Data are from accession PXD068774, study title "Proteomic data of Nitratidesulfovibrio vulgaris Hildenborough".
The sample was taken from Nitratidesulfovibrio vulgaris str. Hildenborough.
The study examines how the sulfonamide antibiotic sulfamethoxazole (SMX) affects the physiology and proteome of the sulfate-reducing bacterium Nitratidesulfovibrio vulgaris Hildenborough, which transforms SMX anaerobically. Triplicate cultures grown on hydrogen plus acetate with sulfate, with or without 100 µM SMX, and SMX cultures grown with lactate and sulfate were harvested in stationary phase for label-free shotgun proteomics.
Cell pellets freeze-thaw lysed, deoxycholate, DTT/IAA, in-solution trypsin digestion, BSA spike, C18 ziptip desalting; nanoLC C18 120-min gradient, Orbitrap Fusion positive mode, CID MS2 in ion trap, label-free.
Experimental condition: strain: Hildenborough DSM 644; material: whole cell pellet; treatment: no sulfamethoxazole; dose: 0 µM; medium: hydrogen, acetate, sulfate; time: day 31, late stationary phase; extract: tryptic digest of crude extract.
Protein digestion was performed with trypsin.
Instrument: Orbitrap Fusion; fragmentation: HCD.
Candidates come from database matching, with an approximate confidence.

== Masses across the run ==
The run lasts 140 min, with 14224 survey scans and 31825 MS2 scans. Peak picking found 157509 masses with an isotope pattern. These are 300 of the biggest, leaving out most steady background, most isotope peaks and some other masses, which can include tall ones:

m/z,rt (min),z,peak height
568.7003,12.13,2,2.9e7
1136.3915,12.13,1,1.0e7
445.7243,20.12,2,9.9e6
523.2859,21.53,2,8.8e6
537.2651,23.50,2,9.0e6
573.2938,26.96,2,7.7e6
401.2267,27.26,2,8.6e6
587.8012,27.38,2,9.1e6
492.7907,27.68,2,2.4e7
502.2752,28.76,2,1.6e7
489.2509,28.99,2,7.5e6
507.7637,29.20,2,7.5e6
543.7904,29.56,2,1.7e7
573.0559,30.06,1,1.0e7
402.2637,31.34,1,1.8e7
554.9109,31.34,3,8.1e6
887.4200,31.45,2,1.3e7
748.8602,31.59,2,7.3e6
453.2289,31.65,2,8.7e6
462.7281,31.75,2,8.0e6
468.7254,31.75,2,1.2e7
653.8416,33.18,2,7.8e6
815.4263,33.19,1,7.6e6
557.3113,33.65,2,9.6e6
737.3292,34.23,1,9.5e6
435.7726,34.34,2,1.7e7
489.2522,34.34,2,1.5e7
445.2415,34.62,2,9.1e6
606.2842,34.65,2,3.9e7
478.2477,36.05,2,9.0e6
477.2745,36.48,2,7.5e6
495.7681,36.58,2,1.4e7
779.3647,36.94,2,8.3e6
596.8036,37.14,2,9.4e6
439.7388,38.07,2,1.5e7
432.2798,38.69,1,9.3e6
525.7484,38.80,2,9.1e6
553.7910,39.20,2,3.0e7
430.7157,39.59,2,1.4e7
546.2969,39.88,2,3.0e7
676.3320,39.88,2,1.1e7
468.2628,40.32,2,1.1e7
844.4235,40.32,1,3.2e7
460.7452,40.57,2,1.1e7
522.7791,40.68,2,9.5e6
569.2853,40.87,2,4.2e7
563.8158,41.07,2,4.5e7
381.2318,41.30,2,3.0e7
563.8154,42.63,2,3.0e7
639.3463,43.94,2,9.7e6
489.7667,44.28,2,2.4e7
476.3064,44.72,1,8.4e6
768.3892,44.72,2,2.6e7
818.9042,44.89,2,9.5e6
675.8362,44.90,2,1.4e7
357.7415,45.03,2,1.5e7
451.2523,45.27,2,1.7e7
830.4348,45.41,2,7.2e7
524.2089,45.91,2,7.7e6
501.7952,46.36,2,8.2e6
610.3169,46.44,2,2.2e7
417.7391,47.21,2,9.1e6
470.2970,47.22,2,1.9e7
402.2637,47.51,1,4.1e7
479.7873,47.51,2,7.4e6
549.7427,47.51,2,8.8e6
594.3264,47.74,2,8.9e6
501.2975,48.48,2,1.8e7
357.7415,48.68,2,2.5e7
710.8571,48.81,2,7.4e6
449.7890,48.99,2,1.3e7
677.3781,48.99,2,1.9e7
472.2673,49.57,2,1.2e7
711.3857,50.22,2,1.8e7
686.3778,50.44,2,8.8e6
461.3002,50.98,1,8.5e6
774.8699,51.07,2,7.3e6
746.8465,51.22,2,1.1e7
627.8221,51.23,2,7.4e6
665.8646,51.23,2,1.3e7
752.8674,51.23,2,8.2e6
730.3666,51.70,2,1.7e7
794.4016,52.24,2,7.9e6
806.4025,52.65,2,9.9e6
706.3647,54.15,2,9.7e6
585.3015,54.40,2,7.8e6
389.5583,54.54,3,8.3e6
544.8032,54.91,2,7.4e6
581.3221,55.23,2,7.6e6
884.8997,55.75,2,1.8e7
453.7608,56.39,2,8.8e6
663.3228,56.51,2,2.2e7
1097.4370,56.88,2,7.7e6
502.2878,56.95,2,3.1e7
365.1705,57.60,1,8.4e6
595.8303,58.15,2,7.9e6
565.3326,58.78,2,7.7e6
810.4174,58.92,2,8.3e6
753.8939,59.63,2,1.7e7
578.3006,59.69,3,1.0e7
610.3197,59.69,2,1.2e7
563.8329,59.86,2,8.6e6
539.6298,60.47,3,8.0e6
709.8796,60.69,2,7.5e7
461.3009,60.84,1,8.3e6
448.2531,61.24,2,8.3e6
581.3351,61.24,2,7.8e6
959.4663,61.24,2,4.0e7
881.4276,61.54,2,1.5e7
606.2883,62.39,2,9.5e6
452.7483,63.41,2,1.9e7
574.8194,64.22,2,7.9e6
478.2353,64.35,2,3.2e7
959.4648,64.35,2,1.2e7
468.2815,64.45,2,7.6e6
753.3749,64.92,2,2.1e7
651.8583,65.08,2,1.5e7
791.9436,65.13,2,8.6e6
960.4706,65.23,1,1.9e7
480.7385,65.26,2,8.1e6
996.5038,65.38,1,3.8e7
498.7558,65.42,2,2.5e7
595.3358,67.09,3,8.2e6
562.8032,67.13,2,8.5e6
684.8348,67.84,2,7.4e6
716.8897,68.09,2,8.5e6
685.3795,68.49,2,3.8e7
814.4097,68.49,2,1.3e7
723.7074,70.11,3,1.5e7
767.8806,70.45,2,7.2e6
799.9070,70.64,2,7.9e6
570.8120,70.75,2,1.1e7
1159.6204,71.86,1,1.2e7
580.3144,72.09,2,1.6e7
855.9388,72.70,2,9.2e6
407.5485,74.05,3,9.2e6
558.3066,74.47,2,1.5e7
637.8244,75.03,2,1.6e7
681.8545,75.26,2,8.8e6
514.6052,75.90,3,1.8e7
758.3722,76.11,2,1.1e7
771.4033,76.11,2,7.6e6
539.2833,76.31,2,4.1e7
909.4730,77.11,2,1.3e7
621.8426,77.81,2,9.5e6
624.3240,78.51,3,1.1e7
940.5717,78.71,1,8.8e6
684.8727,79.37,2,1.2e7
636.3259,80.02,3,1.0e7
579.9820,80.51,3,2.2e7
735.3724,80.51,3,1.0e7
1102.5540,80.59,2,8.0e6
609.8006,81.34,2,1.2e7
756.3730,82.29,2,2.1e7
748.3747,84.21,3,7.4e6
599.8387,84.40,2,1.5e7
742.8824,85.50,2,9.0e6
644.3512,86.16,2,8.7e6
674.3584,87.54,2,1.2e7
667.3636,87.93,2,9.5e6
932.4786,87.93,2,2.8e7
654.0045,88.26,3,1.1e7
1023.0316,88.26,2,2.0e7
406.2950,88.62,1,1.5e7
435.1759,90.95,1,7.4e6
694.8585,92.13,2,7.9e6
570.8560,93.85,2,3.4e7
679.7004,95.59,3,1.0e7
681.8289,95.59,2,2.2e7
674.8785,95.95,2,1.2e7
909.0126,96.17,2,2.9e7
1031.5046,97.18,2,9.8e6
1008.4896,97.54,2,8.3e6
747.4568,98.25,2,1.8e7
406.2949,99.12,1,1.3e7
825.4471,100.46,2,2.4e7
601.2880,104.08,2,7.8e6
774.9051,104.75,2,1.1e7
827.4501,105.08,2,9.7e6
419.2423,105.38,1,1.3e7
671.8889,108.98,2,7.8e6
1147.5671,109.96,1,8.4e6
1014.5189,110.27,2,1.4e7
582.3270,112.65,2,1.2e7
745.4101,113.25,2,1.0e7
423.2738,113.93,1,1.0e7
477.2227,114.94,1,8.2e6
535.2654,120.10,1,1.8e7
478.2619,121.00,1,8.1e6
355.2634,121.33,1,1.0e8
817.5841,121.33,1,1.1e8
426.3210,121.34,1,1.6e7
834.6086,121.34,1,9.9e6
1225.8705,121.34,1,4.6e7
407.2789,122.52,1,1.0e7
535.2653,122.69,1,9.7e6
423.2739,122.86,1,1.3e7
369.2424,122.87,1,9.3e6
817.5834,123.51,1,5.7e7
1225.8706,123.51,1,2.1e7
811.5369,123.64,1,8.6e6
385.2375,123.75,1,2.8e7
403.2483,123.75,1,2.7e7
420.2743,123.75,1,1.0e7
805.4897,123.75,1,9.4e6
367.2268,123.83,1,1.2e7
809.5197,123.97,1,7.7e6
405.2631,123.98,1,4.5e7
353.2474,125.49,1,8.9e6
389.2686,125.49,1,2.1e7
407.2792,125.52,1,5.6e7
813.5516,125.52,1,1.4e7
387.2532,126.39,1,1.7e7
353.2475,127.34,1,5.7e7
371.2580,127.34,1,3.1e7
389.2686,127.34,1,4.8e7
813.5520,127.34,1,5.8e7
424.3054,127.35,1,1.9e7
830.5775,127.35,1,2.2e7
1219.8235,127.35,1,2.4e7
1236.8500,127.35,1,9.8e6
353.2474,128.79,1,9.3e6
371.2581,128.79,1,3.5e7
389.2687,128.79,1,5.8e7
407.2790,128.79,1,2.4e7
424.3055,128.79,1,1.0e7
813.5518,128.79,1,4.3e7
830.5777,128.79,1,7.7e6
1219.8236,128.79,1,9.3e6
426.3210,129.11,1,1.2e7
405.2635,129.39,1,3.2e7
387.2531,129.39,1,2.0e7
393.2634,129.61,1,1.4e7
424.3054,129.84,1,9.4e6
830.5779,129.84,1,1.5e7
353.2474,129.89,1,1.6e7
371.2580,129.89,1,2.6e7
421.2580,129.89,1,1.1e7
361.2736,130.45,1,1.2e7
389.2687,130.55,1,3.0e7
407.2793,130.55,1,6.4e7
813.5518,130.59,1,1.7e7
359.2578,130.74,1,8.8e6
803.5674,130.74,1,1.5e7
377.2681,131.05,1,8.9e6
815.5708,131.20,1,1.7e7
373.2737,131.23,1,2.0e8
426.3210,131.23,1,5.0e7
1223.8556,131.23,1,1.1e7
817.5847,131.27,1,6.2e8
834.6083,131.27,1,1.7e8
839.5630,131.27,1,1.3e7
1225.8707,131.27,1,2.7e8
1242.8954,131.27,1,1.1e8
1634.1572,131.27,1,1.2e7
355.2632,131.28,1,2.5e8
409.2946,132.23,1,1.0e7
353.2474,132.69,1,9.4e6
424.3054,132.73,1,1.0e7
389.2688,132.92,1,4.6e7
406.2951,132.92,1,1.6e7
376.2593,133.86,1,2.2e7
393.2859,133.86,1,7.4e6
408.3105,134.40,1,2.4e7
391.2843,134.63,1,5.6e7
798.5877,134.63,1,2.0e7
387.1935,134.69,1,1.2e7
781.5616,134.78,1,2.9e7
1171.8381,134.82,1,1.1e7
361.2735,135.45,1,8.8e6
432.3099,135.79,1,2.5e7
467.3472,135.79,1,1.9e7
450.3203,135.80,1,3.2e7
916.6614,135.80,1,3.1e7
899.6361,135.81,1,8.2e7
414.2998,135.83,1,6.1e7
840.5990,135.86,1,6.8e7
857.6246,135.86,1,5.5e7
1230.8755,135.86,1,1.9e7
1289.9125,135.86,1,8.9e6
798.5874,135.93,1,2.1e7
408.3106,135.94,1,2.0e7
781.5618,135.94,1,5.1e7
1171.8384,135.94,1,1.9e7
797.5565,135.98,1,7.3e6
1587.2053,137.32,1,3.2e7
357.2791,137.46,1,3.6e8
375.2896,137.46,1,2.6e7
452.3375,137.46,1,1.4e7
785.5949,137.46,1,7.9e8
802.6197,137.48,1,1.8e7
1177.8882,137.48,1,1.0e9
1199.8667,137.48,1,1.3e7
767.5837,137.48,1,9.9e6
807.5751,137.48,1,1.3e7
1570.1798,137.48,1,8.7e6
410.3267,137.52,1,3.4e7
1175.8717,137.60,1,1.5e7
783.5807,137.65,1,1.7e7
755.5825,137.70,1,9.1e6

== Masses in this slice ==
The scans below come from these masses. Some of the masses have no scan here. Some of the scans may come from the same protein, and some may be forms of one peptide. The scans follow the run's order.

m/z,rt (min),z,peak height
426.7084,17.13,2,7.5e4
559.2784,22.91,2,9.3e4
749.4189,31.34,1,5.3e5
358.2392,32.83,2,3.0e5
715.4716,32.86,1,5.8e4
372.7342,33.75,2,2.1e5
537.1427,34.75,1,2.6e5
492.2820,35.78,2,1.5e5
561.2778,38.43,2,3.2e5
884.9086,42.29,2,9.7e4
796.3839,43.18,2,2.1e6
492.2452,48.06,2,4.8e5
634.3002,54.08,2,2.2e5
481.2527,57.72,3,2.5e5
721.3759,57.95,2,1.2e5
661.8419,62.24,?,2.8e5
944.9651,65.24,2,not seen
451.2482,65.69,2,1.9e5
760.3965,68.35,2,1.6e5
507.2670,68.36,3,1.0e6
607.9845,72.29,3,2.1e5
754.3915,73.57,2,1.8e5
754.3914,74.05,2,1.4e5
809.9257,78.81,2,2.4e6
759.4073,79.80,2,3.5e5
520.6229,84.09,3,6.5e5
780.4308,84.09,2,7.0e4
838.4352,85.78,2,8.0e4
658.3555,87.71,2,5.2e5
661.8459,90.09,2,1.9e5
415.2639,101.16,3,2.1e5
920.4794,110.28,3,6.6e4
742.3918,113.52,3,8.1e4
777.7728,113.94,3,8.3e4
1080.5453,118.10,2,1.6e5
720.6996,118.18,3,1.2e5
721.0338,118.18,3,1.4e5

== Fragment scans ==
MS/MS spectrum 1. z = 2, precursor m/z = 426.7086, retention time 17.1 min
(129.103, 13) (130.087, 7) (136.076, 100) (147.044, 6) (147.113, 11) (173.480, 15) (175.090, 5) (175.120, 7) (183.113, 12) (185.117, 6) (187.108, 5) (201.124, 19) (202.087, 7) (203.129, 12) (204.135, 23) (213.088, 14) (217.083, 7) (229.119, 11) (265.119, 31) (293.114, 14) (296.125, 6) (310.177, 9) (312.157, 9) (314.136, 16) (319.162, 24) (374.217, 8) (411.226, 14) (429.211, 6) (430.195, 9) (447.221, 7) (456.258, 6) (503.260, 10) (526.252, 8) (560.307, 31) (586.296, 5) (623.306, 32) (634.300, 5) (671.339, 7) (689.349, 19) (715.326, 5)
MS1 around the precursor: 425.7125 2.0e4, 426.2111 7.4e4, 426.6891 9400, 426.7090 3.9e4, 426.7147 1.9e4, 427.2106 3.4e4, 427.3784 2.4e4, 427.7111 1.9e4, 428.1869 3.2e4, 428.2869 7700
What each peak is: 147.113: y_1 | 204.135: y_2 | 319.162: y_3 | 447.221: y_4 | 560.307: y_5 | 689.349: y_6 | 293.114: b_2 | 129.103: y_1-H2O | 130.087: y_1-NH3 | 187.108: y_2-NH3 | 429.211: y_4-H2O | 430.195: y_4-NH3 | 671.339: y_6-H2O | 265.119: a_2 | 136.076: imm Y
Candidate sequences:
* YELQDGK (0.99)
Source protein: Ferredoxin I (DVU_3276, Q725Z7)

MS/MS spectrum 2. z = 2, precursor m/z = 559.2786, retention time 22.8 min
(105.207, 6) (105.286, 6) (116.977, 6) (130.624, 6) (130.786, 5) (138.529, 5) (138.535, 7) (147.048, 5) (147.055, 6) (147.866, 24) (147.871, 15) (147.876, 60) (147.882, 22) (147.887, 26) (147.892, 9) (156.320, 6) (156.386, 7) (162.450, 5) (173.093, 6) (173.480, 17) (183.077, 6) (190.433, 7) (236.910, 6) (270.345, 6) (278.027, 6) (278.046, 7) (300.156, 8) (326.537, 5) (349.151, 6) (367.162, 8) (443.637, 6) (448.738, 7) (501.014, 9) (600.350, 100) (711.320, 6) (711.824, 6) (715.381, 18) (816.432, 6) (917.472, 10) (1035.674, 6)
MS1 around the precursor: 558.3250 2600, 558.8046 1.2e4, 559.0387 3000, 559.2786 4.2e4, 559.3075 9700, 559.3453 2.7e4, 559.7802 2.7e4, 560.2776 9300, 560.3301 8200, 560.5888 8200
What each peak is: 600.350: y_6 | 715.381: y_7 | 816.432: y_8 | 917.472: y_9 | 183.077: b_2-H2O | 173.093: a_2
Candidate sequences:
* EATTDPLTGGR (0.90)
Source protein: GAF domain/sensory box/EAL domain protein (DVU_3068, Q726N8)

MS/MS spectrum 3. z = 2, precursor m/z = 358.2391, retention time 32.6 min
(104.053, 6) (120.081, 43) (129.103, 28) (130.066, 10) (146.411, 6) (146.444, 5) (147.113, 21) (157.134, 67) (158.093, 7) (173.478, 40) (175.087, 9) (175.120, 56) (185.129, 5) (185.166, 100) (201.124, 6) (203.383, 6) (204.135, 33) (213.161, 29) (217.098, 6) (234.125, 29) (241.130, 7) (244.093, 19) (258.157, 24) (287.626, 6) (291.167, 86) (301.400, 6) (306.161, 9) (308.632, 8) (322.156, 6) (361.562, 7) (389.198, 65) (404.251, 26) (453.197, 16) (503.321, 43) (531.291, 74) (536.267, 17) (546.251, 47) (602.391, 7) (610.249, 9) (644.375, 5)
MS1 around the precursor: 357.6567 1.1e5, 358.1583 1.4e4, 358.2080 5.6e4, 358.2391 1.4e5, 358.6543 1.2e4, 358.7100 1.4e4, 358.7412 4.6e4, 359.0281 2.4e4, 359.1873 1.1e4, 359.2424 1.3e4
What each peak is: 147.113: y_1 | 204.135: y_2 | 291.167: y_3 | 404.251: y_4 | 503.321: y_5 | 602.391: y_6 | 213.161: b_2 | 129.103: y_1-H2O | 185.166: a_2
Candidate sequences:
* LVVLSGK (0.99)
Source protein: Iron-sulfur cluster carrier protein (DVU_2109, Q72A88)

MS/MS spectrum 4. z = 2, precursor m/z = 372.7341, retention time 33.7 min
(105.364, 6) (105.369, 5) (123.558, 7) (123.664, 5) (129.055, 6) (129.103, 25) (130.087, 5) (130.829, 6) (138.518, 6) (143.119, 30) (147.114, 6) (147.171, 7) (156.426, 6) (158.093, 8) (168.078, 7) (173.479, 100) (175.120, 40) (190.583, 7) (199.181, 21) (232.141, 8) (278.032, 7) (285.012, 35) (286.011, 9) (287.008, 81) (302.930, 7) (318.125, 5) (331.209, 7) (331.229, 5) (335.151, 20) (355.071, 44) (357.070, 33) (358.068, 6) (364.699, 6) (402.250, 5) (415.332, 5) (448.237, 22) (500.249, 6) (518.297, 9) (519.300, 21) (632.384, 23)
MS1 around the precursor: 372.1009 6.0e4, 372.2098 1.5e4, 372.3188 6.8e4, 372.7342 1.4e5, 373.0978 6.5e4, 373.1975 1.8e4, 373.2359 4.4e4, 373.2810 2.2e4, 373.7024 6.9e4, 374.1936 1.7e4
What each peak is: none
Candidate sequences: no peptide assigned

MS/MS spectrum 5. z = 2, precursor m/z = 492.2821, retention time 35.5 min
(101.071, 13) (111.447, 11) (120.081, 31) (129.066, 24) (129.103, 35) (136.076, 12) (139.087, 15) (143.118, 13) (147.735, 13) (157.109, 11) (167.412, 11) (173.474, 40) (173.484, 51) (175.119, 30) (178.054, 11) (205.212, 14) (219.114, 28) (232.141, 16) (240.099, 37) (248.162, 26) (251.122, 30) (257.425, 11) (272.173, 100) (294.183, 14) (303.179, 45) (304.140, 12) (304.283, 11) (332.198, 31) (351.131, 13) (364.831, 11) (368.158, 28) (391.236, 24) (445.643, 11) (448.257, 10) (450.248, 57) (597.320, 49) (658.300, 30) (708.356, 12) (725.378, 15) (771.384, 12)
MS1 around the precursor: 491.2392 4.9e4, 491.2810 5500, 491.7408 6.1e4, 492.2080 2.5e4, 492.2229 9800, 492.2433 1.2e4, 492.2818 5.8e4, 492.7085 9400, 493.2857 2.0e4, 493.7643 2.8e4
What each peak is: none
Candidate sequences: no confident match

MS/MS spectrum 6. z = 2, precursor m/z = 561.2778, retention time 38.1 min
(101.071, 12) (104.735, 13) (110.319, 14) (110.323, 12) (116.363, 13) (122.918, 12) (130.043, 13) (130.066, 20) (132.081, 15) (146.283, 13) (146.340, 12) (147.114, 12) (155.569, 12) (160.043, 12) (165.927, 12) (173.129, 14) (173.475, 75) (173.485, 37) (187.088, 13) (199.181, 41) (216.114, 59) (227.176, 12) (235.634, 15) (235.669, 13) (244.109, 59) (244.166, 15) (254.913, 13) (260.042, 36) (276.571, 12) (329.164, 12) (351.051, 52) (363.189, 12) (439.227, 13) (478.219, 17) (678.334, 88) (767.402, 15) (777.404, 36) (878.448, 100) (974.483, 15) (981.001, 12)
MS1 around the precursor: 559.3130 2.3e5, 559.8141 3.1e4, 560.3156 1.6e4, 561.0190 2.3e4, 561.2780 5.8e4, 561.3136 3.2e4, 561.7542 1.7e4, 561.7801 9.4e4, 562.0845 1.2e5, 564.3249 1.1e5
What each peak is: 147.114: y_1 | 363.189: y_3 | 478.219: y_4 | 678.334: y_6 | 777.404: y_7 | 878.448: y_8 | 244.109: b_2 | 216.114: a_2
Candidate sequences:
* GWTVTVDTDK (0.99)
Source protein: Ferredoxin I (DVU_3276, Q725Z7)

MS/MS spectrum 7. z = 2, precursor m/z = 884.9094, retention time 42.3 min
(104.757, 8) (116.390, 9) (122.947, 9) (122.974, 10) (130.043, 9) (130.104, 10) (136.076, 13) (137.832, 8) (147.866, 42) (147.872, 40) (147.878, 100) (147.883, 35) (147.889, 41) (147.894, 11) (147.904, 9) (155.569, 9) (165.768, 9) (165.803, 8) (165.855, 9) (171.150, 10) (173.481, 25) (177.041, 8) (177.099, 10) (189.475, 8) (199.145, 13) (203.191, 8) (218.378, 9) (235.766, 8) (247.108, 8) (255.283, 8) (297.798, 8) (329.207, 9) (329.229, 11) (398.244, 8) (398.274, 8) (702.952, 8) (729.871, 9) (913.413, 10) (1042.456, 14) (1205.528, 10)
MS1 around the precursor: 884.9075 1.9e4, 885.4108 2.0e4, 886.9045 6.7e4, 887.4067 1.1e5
What each peak is: 913.413: y_8 | 1042.456: y_9 | 1205.528: y_10 | 199.145: b_2 | 171.150: a_2 | 136.076: imm Y
Candidate sequences:
* VVYTTYESNEAMYAK (0.90)
Source protein: Polyamine ABC transporter, periplasmic polyamine-binding protein (DVU_0095, Q72FW8)

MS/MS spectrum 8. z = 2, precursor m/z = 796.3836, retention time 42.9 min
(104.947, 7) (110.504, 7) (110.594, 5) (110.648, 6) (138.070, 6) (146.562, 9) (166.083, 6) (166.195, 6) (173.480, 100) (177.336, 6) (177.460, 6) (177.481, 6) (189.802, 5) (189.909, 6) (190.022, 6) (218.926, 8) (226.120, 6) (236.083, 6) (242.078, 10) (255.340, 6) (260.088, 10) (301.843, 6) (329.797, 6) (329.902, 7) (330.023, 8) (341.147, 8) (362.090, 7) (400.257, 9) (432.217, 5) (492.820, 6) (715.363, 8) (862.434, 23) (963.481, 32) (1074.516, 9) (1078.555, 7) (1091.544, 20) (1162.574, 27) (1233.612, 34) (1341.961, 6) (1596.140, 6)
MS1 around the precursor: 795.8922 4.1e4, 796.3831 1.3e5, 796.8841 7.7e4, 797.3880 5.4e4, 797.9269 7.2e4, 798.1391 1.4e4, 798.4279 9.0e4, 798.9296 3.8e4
What each peak is: 400.257: y_4 | 715.363: y_7 | 862.434: y_8 | 963.481: y_9 | 1091.544: y_10 | 1162.574: y_11 | 1233.612: y_12 | 260.088: b_3 | 1074.516: y_10-NH3 | 242.078: b_3-H2O | 341.147: b_4-H2O
Candidate sequences:
* DGSVAAQTFGEEGPVK (0.99)
Source protein: Iron-sulfur cluster carrier protein (DVU_2109, Q72A88)

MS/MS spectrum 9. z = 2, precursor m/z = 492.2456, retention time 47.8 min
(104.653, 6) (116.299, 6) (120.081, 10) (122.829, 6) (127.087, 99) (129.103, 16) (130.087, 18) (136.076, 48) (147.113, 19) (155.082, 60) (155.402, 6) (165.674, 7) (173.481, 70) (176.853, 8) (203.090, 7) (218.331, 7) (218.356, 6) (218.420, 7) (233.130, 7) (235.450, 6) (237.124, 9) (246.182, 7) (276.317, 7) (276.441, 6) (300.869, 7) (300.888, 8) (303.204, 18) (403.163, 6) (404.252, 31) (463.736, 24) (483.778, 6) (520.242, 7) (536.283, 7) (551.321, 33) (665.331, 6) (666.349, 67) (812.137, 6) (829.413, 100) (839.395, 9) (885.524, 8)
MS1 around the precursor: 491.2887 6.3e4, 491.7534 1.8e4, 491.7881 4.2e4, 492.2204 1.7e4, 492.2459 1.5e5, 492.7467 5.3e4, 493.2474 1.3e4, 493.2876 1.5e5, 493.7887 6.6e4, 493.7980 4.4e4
What each peak is: 147.113: y_1 | 246.182: y_2 | 303.204: y_3 | 404.252: y_4 | 551.321: y_5 | 666.349: y_6 | 829.413: y_7 | 463.736: y_8^2 | 155.082: b_2 | 129.103: y_1-H2O | 130.087: y_1-NH3 | 127.087: a_2 | 120.081: imm F | 136.076: imm Y
Candidate sequences:
* GPYDFTGVK (0.99)
Source protein: Cytochrome c oxidase subunit 1 (DVU_1815, Q72B23)

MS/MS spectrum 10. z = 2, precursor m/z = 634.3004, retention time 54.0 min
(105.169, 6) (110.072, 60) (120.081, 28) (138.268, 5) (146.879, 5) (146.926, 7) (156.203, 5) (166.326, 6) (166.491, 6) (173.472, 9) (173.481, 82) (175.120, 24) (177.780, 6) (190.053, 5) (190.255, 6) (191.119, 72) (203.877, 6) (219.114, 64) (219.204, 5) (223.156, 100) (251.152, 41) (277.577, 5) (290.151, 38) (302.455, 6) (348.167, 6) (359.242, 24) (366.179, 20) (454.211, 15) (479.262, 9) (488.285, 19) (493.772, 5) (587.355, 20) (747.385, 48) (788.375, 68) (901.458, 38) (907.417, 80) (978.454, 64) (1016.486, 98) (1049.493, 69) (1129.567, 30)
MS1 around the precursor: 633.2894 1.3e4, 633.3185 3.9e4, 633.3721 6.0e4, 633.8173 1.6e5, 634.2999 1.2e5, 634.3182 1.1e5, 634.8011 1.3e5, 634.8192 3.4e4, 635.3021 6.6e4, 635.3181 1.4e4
What each peak is: 175.120: y_1 | 359.242: y_3 | 488.285: y_4 | 587.355: y_5 | 747.385: y_6 | 907.417: y_7 | 454.211: y_7^2 | 978.454: y_8 | 1049.493: y_9 | 219.114: b_2 | 290.151: b_3 | 191.119: a_2 | 120.081: imm F
Candidate sequences:
* AFAAC(cam)C(cam)VEALR (0.99)
Source protein: GAF domain/sensory box/EAL domain protein (DVU_3068, Q726N8)
Likely interfering peptide: HIDLPQEMQR (2+), giving 251.152: b_2 | 366.179: b_3 | 479.262: b_4 | 788.375: y_6 | 901.458: y_7 | 1016.486: y_8 | 1129.567: y_9

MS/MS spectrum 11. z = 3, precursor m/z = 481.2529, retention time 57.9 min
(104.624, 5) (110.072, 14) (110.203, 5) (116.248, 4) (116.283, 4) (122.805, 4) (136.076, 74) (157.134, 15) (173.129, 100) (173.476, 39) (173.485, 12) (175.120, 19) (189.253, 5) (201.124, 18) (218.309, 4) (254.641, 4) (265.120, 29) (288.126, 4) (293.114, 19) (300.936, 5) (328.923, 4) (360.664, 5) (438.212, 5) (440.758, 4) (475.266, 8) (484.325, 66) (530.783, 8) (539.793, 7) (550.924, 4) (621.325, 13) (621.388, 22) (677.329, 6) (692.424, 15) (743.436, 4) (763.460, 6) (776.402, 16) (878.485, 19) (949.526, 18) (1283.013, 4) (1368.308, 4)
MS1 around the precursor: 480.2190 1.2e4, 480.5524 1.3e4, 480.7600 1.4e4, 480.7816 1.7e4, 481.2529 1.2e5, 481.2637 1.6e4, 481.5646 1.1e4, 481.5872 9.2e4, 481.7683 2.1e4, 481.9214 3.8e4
What each peak is: 175.120: y_1 | 484.325: y_4 | 621.388: y_5 | 692.424: y_6 | 763.460: y_7 | 878.485: y_8 | 949.526: y_9 | 475.266: y_9^2 | 539.793: y_10^2 | 621.325: y_11^2 | 201.124: b_2 | 530.783: y_10-H2O^2 | 173.129: a_2 | 265.120: int YE-CO | 293.114: int YE | 110.072: imm H | 136.076: imm Y
Candidate sequences:
* SLYEADAAHPIVR (0.99)
Source protein: Iron-sulfur cluster carrier protein (DVU_2109, Q72A88)

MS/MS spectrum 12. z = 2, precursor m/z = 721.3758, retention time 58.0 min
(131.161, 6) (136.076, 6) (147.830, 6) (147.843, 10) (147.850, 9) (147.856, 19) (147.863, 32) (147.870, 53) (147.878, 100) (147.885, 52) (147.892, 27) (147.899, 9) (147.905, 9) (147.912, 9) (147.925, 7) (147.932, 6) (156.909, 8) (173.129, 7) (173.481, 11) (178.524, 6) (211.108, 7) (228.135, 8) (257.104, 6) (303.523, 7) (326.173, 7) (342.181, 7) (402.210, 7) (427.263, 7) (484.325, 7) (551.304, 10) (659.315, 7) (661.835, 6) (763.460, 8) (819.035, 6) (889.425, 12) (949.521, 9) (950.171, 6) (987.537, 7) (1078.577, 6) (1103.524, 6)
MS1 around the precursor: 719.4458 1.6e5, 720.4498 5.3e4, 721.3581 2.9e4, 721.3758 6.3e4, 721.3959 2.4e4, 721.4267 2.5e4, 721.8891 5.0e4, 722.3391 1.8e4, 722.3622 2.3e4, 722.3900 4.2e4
Same neutral mass as scan 11, in a different charge state and at about the same time. Recurring here: that scan's y_4, y_7 and y_9.
What each peak is: 484.325: y_4 | 763.460: y_7 | 949.521: y_9 | 1078.577: y_10 | 173.129: a_2 | 136.076: imm Y
Candidate sequences:
* SLYEADAAHPIVR (0.90)
Source protein: Iron-sulfur cluster carrier protein (DVU_2109, Q72A88)

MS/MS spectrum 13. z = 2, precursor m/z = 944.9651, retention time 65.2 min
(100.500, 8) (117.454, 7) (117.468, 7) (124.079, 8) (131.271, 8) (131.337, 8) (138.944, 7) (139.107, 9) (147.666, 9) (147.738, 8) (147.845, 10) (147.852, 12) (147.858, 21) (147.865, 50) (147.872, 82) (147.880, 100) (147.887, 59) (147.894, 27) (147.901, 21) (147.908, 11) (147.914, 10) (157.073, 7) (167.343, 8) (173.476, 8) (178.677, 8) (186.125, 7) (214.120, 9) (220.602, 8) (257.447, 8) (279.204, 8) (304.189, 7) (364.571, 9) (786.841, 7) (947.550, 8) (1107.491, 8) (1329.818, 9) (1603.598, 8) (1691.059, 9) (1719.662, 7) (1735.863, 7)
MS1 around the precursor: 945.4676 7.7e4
What each peak is: 1107.491: y_10 | 214.120: b_2 | 186.125: a_2
Candidate sequences:
* NVLPLSSASGYDGQPPMR (0.35)
Source protein: HTH merR-type domain-containing protein (DVU_3186, Q725K8), if the peptide is right

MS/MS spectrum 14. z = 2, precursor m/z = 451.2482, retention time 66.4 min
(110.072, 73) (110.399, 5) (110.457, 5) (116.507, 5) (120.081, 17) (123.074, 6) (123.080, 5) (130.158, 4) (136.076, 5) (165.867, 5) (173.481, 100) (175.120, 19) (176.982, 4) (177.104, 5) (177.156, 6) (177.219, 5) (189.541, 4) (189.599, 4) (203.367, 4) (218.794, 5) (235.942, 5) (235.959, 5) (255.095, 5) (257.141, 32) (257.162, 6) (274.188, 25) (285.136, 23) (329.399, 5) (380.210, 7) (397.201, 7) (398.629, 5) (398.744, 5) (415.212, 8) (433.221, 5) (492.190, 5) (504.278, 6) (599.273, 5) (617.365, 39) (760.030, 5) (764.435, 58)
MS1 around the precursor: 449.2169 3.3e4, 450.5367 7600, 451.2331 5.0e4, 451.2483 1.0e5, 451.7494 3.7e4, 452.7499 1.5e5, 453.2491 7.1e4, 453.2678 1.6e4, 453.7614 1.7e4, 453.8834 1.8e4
What each peak is: 175.120: y_1 | 274.188: y_2 | 504.278: y_4 | 617.365: y_5 | 764.435: y_6 | 285.136: b_2 | 257.162: y_2-NH3 | 380.210: b_3-H2O | 257.141: a_2 | 110.072: imm H | 120.081: imm F
Candidate sequences:
* HFLTEVR (0.99)
Source protein: Iron-sulfur cluster carrier protein (DVU_2109, Q72A88)

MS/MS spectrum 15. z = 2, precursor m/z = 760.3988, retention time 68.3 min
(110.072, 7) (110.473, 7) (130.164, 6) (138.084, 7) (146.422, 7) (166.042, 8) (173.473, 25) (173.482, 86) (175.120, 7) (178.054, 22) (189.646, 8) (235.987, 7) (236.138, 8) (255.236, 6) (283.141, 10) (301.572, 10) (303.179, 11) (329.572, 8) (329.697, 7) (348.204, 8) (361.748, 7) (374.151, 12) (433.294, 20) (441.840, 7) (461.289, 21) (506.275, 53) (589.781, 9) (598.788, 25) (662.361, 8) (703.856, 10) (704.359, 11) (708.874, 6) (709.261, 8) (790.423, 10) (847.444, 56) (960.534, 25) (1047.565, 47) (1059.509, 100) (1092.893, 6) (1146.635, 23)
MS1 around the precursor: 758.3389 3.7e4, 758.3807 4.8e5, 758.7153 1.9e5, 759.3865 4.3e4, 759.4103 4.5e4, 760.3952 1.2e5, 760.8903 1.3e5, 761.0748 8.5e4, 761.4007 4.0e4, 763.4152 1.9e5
What each peak is: 175.120: y_1 | 303.179: y_3 | 1059.509: y_11 | 598.788: y_12^2 | 703.856: y_14^2 | 461.289: b_4 | 589.781: y_12-H2O^2 | 433.294: a_4 | 348.204: int PLH | 110.072: imm H | 704.359: y_14^2 iso1
Candidate sequences:
* IPLHPDLTSAGDAGR (0.90)
Source protein: Iron-sulfur cluster carrier protein (DVU_2109, Q72A88)
Likely interfering peptide: VGGC(cam)VSLGQGVPSFR (2+), giving 374.151: b_4 | 506.275: y_4 | 662.361: y_6 | 790.423: y_7 | 847.444: y_8 | 960.534: y_9 | 1047.565: y_10 | 1146.635: y_11

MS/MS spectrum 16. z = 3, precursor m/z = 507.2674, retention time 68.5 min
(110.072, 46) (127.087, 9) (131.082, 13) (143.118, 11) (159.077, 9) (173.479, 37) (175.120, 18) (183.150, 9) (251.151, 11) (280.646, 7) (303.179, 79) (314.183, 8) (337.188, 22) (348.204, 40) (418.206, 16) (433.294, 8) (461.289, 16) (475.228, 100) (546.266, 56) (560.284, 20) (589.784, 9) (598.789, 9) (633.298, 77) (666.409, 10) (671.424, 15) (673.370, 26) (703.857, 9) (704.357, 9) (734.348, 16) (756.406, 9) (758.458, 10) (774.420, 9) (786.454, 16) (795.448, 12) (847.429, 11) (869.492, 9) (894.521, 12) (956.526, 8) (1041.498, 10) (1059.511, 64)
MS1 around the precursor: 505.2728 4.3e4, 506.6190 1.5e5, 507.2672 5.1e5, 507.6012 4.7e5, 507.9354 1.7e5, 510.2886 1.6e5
The same neutral mass as scan 15, in a different charge state and at about the same time. Shared peaks include scan 15's b_4, y_1, y_3, y_11, y_12^2 and y_14^2.
What each peak is: 175.120: y_1 | 303.179: y_3 | 418.206: y_4 | 475.228: y_5 | 546.266: y_6 | 633.298: y_7 | 734.348: y_8 | 847.429: y_9 | 1059.511: y_11 | 598.789: y_12^2 | 703.857: y_14^2 | 461.289: b_4 | 673.370: b_6 | 337.188: b_6^2 | 786.454: b_7 | 1041.498: y_11-H2O | 589.784: y_12-H2O^2 | 869.492: b_8-H2O | 956.526: b_9-H2O | 183.150: a_2 | 433.294: a_4 | 758.458: a_7 | 131.082: int SA-CO | 159.077: int SA | 251.151: int LH | 348.204: int PLH | 560.284: int PLHPD | 110.072: imm H | 704.357: y_14^2 iso1
Candidate sequences:
* IPLHPDLTSAGDAGR (0.99)
Source protein: Iron-sulfur cluster carrier protein (DVU_2109, Q72A88)

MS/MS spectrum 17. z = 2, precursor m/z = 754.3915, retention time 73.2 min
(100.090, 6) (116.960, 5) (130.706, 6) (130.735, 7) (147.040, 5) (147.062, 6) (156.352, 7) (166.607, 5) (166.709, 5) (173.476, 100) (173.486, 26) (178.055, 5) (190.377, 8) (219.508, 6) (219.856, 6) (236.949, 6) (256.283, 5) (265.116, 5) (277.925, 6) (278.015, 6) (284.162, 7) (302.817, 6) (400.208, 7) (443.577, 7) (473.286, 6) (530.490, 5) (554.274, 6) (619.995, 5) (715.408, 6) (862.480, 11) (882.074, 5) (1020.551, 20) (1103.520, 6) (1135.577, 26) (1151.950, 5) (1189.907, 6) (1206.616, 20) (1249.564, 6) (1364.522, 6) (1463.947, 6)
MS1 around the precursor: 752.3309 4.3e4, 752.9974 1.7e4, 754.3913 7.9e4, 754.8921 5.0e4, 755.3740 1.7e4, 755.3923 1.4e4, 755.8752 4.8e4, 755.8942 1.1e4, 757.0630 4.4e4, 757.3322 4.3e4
What each peak is: 473.286: y_4 | 715.408: y_6 | 862.480: y_7 | 1020.551: y_9 | 1135.577: y_10 | 1206.616: y_11 | 284.162: b_3-H2O
Candidate sequences:
* TSLADGTFLEANLR (0.90)
Source protein: GAF domain/sensory box/EAL domain protein (DVU_3068, Q726N8)

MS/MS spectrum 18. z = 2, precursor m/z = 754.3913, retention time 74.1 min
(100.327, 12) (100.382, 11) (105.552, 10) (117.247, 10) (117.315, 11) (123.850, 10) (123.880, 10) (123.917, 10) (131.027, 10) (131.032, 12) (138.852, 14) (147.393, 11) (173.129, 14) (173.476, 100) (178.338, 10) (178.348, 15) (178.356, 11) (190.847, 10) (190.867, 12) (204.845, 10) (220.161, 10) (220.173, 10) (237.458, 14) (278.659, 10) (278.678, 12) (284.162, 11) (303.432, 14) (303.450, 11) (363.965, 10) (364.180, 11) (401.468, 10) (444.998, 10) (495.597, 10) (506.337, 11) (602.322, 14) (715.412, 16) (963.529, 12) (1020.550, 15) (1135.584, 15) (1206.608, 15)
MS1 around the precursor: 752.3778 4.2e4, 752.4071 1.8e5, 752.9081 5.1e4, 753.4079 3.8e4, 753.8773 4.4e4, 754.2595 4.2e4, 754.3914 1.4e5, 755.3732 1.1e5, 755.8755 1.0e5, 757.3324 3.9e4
The same precursor as scan 17. Recurring here: scan 17's y_6, y_9, y_10 and y_11.
What each peak is: 602.322: y_5 | 715.412: y_6 | 963.529: y_8 | 1020.550: y_9 | 1135.584: y_10 | 1206.608: y_11 | 284.162: b_3-H2O
Candidate sequences:
* TSLADGTFLEANLR (0.90)
Source protein: GAF domain/sensory box/EAL domain protein (DVU_3068, Q726N8)

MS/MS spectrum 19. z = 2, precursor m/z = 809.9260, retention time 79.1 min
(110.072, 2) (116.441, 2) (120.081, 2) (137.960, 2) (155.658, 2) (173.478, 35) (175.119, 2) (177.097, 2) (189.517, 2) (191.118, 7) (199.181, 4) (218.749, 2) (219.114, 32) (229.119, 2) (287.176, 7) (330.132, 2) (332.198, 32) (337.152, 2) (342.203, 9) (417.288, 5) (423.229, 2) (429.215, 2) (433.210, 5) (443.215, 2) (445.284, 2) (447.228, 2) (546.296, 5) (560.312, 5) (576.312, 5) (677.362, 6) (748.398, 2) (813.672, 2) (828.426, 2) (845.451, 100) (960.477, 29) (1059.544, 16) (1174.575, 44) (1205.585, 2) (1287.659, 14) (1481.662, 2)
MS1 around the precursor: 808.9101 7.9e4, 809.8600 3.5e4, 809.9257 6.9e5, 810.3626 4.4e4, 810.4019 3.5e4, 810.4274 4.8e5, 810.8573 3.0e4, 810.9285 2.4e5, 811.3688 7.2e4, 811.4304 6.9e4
What each peak is: 175.119: y_1 | 576.312: y_6 | 677.362: y_7 | 748.398: y_8 | 845.451: y_9 | 423.229: y_9^2 | 960.477: y_10 | 1059.544: y_11 | 1174.575: y_12 | 1287.659: y_13 | 219.114: b_2 | 332.198: b_3 | 445.284: b_4 | 560.312: b_5 | 828.426: y_9-NH3 | 191.118: a_2 | 417.288: a_4 | 229.119: int ID | 330.132: int DVD | 342.203: int LID | 443.215: int IDVD | 120.081: imm F
Candidate sequences:
* FALIDVDPATGSVTGR (0.99)
Source protein: Iron-sulfur cluster carrier protein (DVU_2109, Q72A88)

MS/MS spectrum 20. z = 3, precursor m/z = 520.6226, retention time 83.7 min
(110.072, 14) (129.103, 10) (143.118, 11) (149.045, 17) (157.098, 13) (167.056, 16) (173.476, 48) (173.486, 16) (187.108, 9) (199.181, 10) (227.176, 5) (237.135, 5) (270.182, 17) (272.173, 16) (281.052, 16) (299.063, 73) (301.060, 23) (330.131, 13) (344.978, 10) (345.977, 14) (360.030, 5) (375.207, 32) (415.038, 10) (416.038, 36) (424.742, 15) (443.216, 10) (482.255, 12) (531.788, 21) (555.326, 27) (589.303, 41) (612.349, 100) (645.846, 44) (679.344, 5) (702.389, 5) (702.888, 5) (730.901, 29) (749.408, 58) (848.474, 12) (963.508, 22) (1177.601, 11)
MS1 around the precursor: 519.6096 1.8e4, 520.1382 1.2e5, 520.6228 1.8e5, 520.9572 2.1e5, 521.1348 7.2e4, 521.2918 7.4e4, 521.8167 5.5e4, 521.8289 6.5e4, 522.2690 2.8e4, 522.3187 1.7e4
What each peak is: 272.173: y_2 | 555.326: y_5 | 612.349: y_6 | 749.408: y_7 | 375.207: y_7^2 | 848.474: y_8 | 424.742: y_8^2 | 963.508: y_9 | 482.255: y_9^2 | 531.788: y_10^2 | 1177.601: y_11 | 589.303: y_11^2 | 645.846: y_12^2 | 702.389: y_13^2 | 730.901: y_14^2 | 157.098: b_2 | 270.182: b_3 | 129.103: a_2 | 187.108: int SV | 199.181: int LL-CO | 227.176: int LL | 237.135: int VH | 330.131: int DVD | 443.216: int LDVD | 110.072: imm H | 702.888: y_13^2 iso1
Candidate sequences:
* VGLLDVDVHGPSVPR (0.99)
Source protein: Iron-sulfur cluster carrier protein (DVU_2109, Q72A88)

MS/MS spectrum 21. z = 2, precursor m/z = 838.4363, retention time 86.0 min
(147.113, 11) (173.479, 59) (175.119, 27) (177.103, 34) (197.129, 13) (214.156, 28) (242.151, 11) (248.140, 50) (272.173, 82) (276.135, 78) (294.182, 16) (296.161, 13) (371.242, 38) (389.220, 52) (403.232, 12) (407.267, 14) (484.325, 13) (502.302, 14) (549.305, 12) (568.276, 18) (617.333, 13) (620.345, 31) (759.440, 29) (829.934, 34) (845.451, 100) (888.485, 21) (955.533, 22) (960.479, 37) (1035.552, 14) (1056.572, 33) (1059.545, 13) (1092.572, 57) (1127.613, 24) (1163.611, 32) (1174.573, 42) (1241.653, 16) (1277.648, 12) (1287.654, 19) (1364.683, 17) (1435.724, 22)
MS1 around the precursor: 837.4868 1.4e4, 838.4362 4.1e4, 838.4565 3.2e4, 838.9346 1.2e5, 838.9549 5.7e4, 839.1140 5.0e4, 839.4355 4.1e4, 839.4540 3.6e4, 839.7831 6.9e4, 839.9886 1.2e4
What each peak is: 175.119: y_1 | 845.451: y_9 | 960.479: y_10 | 1059.545: y_11 | 1174.573: y_12 | 1287.654: y_13 | 276.135: b_2 | 389.220: b_3 | 502.302: b_4 | 617.333: b_5 | 177.103: a_1 | 248.140: a_2
Candidate sequences:
* (cam)-FALIDVDPATGSVTGR (0.40)
Source protein: Iron-sulfur cluster carrier protein (DVU_2109, Q72A88), if the peptide is right

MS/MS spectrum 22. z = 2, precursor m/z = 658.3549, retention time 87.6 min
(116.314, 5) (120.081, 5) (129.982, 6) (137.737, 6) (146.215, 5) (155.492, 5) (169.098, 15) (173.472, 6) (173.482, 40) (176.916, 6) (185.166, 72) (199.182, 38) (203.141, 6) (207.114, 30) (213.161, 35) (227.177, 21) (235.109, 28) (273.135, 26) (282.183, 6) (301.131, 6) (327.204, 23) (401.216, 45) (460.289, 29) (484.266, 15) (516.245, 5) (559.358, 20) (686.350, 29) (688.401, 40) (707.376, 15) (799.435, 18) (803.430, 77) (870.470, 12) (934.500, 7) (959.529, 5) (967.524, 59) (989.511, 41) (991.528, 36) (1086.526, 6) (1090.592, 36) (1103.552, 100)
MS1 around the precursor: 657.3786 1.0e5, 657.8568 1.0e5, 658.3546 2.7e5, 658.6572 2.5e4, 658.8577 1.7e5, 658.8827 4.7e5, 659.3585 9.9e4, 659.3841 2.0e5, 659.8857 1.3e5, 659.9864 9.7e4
What each peak is: 460.289: y_4 | 559.358: y_5 | 688.401: y_6 | 803.430: y_7 | 989.511: y_8 | 1103.552: y_9 | 213.161: b_2 | 327.204: b_3 | 1086.526: y_9-NH3 | 185.166: a_2 | 273.135: int NW-CO | 301.131: int NW
Candidate sequences:
* LVNWDEVATRL (0.99)
Source protein: Superoxide dismutase (sodB, Q729E1)
Likely interfering peptide: SFLPALGIDPER (2+), giving 235.109: b_2 | 401.216: y_3 | 516.245: y_4 | 686.350: y_6 | 799.435: y_7 | 870.470: y_8 | 967.524: y_9

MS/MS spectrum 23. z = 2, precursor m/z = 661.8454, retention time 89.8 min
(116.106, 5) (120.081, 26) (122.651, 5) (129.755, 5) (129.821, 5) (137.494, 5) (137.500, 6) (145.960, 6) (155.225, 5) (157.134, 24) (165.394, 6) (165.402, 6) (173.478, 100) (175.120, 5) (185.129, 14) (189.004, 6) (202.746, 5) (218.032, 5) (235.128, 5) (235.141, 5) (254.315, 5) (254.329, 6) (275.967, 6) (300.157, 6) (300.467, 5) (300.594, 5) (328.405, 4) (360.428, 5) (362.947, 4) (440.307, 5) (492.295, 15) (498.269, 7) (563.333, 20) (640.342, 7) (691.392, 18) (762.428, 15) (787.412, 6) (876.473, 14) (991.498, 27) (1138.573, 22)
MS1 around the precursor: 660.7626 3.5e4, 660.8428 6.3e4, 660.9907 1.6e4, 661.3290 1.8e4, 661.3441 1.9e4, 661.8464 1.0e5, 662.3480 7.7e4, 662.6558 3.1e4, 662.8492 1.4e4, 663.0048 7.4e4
What each peak is: 175.120: y_1 | 492.295: y_4 | 563.333: y_5 | 691.392: y_6 | 762.428: y_7 | 876.473: y_8 | 991.498: y_9 | 1138.573: y_10 | 185.129: b_2 | 157.134: a_2 | 120.081: imm F
Candidate sequences:
* ALFDNAQAGIFR (0.99)
Source protein: GAF domain/sensory box/EAL domain protein (DVU_3068, Q726N8)

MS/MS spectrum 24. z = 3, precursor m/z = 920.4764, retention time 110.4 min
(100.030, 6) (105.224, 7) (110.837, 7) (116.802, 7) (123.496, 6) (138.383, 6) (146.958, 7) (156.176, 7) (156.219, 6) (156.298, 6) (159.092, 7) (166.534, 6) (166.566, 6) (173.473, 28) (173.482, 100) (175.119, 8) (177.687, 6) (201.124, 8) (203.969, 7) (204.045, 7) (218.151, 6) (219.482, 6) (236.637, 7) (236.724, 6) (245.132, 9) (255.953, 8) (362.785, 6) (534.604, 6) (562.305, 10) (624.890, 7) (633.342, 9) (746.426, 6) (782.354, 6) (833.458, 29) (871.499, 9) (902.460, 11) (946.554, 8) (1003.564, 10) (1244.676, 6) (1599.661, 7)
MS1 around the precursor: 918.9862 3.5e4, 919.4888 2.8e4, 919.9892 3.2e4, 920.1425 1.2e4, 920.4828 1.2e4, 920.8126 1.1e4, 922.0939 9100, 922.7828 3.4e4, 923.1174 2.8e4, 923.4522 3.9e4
What each peak is: 218.151: y_2 | 562.305: y_5 | 633.342: y_6 | 746.426: y_7 | 833.458: y_8 | 1003.564: y_10 | 871.499: b_9 | 201.124: y_2-NH3
Candidate sequences:
* TLAGQSLVTPVDLDTDEGLSLAC(cam)ALAK selected as M+1 (0.90)
Source protein: DAC domain-containing protein (DVU_2415, Q729D6)

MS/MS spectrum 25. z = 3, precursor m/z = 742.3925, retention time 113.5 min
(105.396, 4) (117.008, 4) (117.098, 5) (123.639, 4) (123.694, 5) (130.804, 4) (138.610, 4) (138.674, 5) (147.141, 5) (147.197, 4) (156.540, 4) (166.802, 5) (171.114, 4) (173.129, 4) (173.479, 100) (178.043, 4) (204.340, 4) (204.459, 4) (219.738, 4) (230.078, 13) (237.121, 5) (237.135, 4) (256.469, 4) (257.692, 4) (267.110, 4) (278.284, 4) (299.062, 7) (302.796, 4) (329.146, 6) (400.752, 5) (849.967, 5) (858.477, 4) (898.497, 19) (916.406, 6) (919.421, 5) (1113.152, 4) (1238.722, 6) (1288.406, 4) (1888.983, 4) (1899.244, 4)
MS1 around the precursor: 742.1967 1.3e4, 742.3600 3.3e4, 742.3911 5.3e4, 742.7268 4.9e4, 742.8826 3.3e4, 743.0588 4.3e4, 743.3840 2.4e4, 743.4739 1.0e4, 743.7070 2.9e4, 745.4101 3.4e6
What each peak is: 858.477: y_7 | 1238.722: y_11 | 849.967: y_15^2 | 898.497: y_16^2 | 230.078: b_2 | 329.146: b_3
Candidate sequences:
* NDVTPPPHEPGLLPVWLSEK (0.90)
Source protein: Iron-sulfur cluster carrier protein (DVU_2109, Q72A88)

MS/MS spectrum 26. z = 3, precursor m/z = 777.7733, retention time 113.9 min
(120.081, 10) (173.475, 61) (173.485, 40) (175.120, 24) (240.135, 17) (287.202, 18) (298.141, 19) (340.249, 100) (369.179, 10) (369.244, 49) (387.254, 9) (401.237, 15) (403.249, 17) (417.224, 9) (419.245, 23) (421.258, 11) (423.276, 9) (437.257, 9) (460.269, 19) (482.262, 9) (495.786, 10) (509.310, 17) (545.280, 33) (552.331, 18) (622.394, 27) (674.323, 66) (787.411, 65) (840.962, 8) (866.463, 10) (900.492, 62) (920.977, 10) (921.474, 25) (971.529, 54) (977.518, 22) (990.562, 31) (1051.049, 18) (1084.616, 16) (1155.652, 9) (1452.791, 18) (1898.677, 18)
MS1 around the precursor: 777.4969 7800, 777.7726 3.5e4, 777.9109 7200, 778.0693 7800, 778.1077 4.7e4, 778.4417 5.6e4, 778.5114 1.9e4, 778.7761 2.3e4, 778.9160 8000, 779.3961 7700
What each peak is: 175.120: y_1 | 417.224: y_3 | 545.280: y_4 | 674.323: y_5 | 787.411: y_6 | 900.492: y_7 | 971.529: y_8 | 1084.616: y_9 | 1155.652: y_10 | 1452.791: y_13 | 240.135: b_3-H2O | 298.141: int PEA | 369.179: int PEAA | 482.262: int PEAAL | 509.310: int PVAGAL
Candidate sequences:
* ASVPVAGALLPEAALALLEQQNR (0.90)
Source protein: HTH merR-type domain-containing protein (DVU_3186, Q725K8)

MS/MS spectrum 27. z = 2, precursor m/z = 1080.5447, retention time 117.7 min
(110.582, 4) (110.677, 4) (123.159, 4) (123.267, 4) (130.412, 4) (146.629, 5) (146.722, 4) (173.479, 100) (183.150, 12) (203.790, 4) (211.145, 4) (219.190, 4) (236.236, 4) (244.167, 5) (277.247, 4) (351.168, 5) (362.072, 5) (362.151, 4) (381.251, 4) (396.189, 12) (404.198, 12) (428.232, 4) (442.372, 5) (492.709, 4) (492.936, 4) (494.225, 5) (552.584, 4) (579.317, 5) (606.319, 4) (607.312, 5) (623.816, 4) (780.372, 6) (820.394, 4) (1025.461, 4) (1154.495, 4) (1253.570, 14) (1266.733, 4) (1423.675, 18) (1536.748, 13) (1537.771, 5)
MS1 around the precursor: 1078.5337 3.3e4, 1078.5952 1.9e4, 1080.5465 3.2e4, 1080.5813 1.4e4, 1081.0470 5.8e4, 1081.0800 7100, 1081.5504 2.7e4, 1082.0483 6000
What each peak is: 244.167: y_2 | 404.198: y_3 | 780.372: y_7 | 1025.461: y_9 | 1154.495: y_10 | 1253.570: y_11 | 1423.675: y_13 | 1536.748: y_14 | 396.189: b_4-H2O | 494.225: b_5-NH3 | 606.319: b_6-H2O | 607.312: b_6-NH3 | 381.251: int PILG
Candidate sequences:
* ELGNPILGIVENMGGYVC(cam)PK (0.90)
Source protein: Iron-sulfur cluster carrier protein (DVU_2109, Q72A88)

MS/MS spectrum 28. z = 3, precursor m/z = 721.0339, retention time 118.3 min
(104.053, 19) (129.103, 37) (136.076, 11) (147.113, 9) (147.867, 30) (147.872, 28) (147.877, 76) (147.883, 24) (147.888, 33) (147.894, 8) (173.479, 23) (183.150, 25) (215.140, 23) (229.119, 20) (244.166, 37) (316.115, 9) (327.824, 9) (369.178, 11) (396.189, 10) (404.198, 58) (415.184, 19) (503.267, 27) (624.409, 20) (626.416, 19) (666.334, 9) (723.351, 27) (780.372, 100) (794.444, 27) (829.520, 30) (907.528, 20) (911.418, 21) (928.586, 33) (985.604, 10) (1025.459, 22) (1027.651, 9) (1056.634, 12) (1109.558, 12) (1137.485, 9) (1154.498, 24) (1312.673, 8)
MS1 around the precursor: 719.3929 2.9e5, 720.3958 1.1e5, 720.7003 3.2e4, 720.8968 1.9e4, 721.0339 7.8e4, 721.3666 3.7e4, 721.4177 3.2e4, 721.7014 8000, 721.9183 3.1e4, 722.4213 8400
What each peak is: 147.113: y_1 | 244.166: y_2 | 404.198: y_3 | 503.267: y_4 | 666.334: y_5 | 723.351: y_6 | 780.372: y_7 | 911.418: y_8 | 1025.459: y_9 | 1154.498: y_10 | 794.444: b_8 | 907.528: b_9 | 129.103: y_1-H2O | 396.189: b_4-H2O | 215.140: a_2 | 229.119: int VE | 104.053: imm M | 136.076: imm Y
Candidate sequences:
* ELGNPILGIVENMGGYVC(cam)PK selected as M+1 (0.99)
Source protein: Iron-sulfur cluster carrier protein (DVU_2109, Q72A88)

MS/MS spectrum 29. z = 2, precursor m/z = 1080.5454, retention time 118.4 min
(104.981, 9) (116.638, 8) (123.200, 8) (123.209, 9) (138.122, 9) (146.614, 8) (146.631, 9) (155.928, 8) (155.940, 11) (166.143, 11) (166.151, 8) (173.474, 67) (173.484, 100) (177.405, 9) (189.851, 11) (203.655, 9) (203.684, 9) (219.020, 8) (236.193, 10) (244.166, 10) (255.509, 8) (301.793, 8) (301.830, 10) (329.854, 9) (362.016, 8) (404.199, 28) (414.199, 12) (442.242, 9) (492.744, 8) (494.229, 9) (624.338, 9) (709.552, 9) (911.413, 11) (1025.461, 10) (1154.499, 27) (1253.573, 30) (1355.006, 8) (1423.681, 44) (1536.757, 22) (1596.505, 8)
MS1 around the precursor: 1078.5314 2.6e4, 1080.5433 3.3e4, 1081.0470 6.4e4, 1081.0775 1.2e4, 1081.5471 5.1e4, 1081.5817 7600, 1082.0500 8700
The same precursor as scan 27. Recurring here: scan 27's y_2, y_3, y_9, y_10, y_11, y_13 and y_14.
What each peak is: 244.166: y_2 | 404.199: y_3 | 911.413: y_8 | 1025.461: y_9 | 1154.499: y_10 | 1253.573: y_11 | 1423.681: y_13 | 1536.757: y_14 | 414.199: b_4 | 624.338: b_6 | 494.229: b_5-NH3
Candidate sequences:
* ELGNPILGIVENMGGYVC(cam)PK (0.90)
Source protein: Iron-sulfur cluster carrier protein (DVU_2109, Q72A88)

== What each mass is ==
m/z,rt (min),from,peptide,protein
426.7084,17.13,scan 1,YELQDGK,Ferredoxin I (Q725Z7)
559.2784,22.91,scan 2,EATTDPLTGGR,GAF domain/sensory box/EAL domain protein (Q726N8)
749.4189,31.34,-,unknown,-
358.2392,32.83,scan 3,LVVLSGK,Iron-sulfur cluster carrier protein (Q72A88)
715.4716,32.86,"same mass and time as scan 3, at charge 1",LVVLSGK,Iron-sulfur cluster carrier protein (Q72A88)
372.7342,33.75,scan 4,unknown,-
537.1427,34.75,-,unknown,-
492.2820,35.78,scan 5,unknown,-
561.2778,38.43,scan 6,GWTVTVDTDK,Ferredoxin I (Q725Z7)
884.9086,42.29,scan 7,VVYTTYESNEAMYAK,"Polyamine ABC transporter, periplasmic polyamine-binding protein (Q72FW8)"
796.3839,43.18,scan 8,DGSVAAQTFGEEGPVK,Iron-sulfur cluster carrier protein (Q72A88)
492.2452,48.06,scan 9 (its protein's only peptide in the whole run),GPYDFTGVK,Cytochrome c oxidase subunit 1 (Q72B23) (rests on one peptide)
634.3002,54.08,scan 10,AFAAC(cam)C(cam)VEALR,GAF domain/sensory box/EAL domain protein (Q726N8)
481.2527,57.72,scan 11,SLYEADAAHPIVR,Iron-sulfur cluster carrier protein (Q72A88)
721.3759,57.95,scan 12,SLYEADAAHPIVR,Iron-sulfur cluster carrier protein (Q72A88)
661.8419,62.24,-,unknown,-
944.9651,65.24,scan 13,NVLPLSSASGYDGQPPMR (only a guess),"HTH merR-type domain-containing protein (Q725K8), if the peptide is right"
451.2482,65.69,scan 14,HFLTEVR,Iron-sulfur cluster carrier protein (Q72A88)
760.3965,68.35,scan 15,IPLHPDLTSAGDAGR,Iron-sulfur cluster carrier protein (Q72A88)
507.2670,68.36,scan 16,IPLHPDLTSAGDAGR,Iron-sulfur cluster carrier protein (Q72A88)
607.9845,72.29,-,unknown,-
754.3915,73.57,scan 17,TSLADGTFLEANLR,GAF domain/sensory box/EAL domain protein (Q726N8)
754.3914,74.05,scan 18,TSLADGTFLEANLR,GAF domain/sensory box/EAL domain protein (Q726N8)
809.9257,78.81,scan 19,FALIDVDPATGSVTGR,Iron-sulfur cluster carrier protein (Q72A88)
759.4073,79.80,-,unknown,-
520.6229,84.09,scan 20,VGLLDVDVHGPSVPR,Iron-sulfur cluster carrier protein (Q72A88)
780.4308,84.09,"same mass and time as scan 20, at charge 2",VGLLDVDVHGPSVPR,Iron-sulfur cluster carrier protein (Q72A88)
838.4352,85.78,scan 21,(cam)-FALIDVDPATGSVTGR (only a guess),"Iron-sulfur cluster carrier protein (Q72A88), if the peptide is right"
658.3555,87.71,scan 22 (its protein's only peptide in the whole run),LVNWDEVATRL,sodB (rests on one peptide)
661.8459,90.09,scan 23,ALFDNAQAGIFR,GAF domain/sensory box/EAL domain protein (Q726N8)
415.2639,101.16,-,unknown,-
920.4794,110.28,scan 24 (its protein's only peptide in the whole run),TLAGQSLVTPVDLDTDEGLSLAC(cam)ALAK selected as M+1,DAC domain-containing protein (Q729D6) (rests on one peptide)
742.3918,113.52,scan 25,NDVTPPPHEPGLLPVWLSEK,Iron-sulfur cluster carrier protein (Q72A88)
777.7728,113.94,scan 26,ASVPVAGALLPEAALALLEQQNR,HTH merR-type domain-containing protein (Q725K8)
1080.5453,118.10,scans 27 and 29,ELGNPILGIVENMGGYVC(cam)PK,Iron-sulfur cluster carrier protein (Q72A88)
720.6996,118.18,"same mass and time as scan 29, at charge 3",ELGNPILGIVENMGGYVC(cam)PK,Iron-sulfur cluster carrier protein (Q72A88)
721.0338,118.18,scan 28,ELGNPILGIVENMGGYVC(cam)PK selected as M+1,Iron-sulfur cluster carrier protein (Q72A88)

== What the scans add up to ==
- Scans 1 and 6: 2 peptides of Ferredoxin I (DVU_3276, Q725Z7). These scans cover residues 2-11 and 27-33 of its 62 residues.
- Scans 2, 10, 17, 18 and 23: 4 peptides of GAF domain/sensory box/EAL domain protein (DVU_3068, Q726N8). These scans cover residues 410-435, 647-657 and 708-718 of its 827 residues.
- Scans 3, 8, 11, 12, 14, 15, 16, 19, 20, 25, 27, 28 and 29: 9 peptides of Iron-sulfur cluster carrier protein (DVU_2109, Q72A88). These scans cover residues 54-69, 78-84, 107-121, 175-181, 236-255, 283-310 and 397-432 of its 487 residues. Scan 21 may belong here too.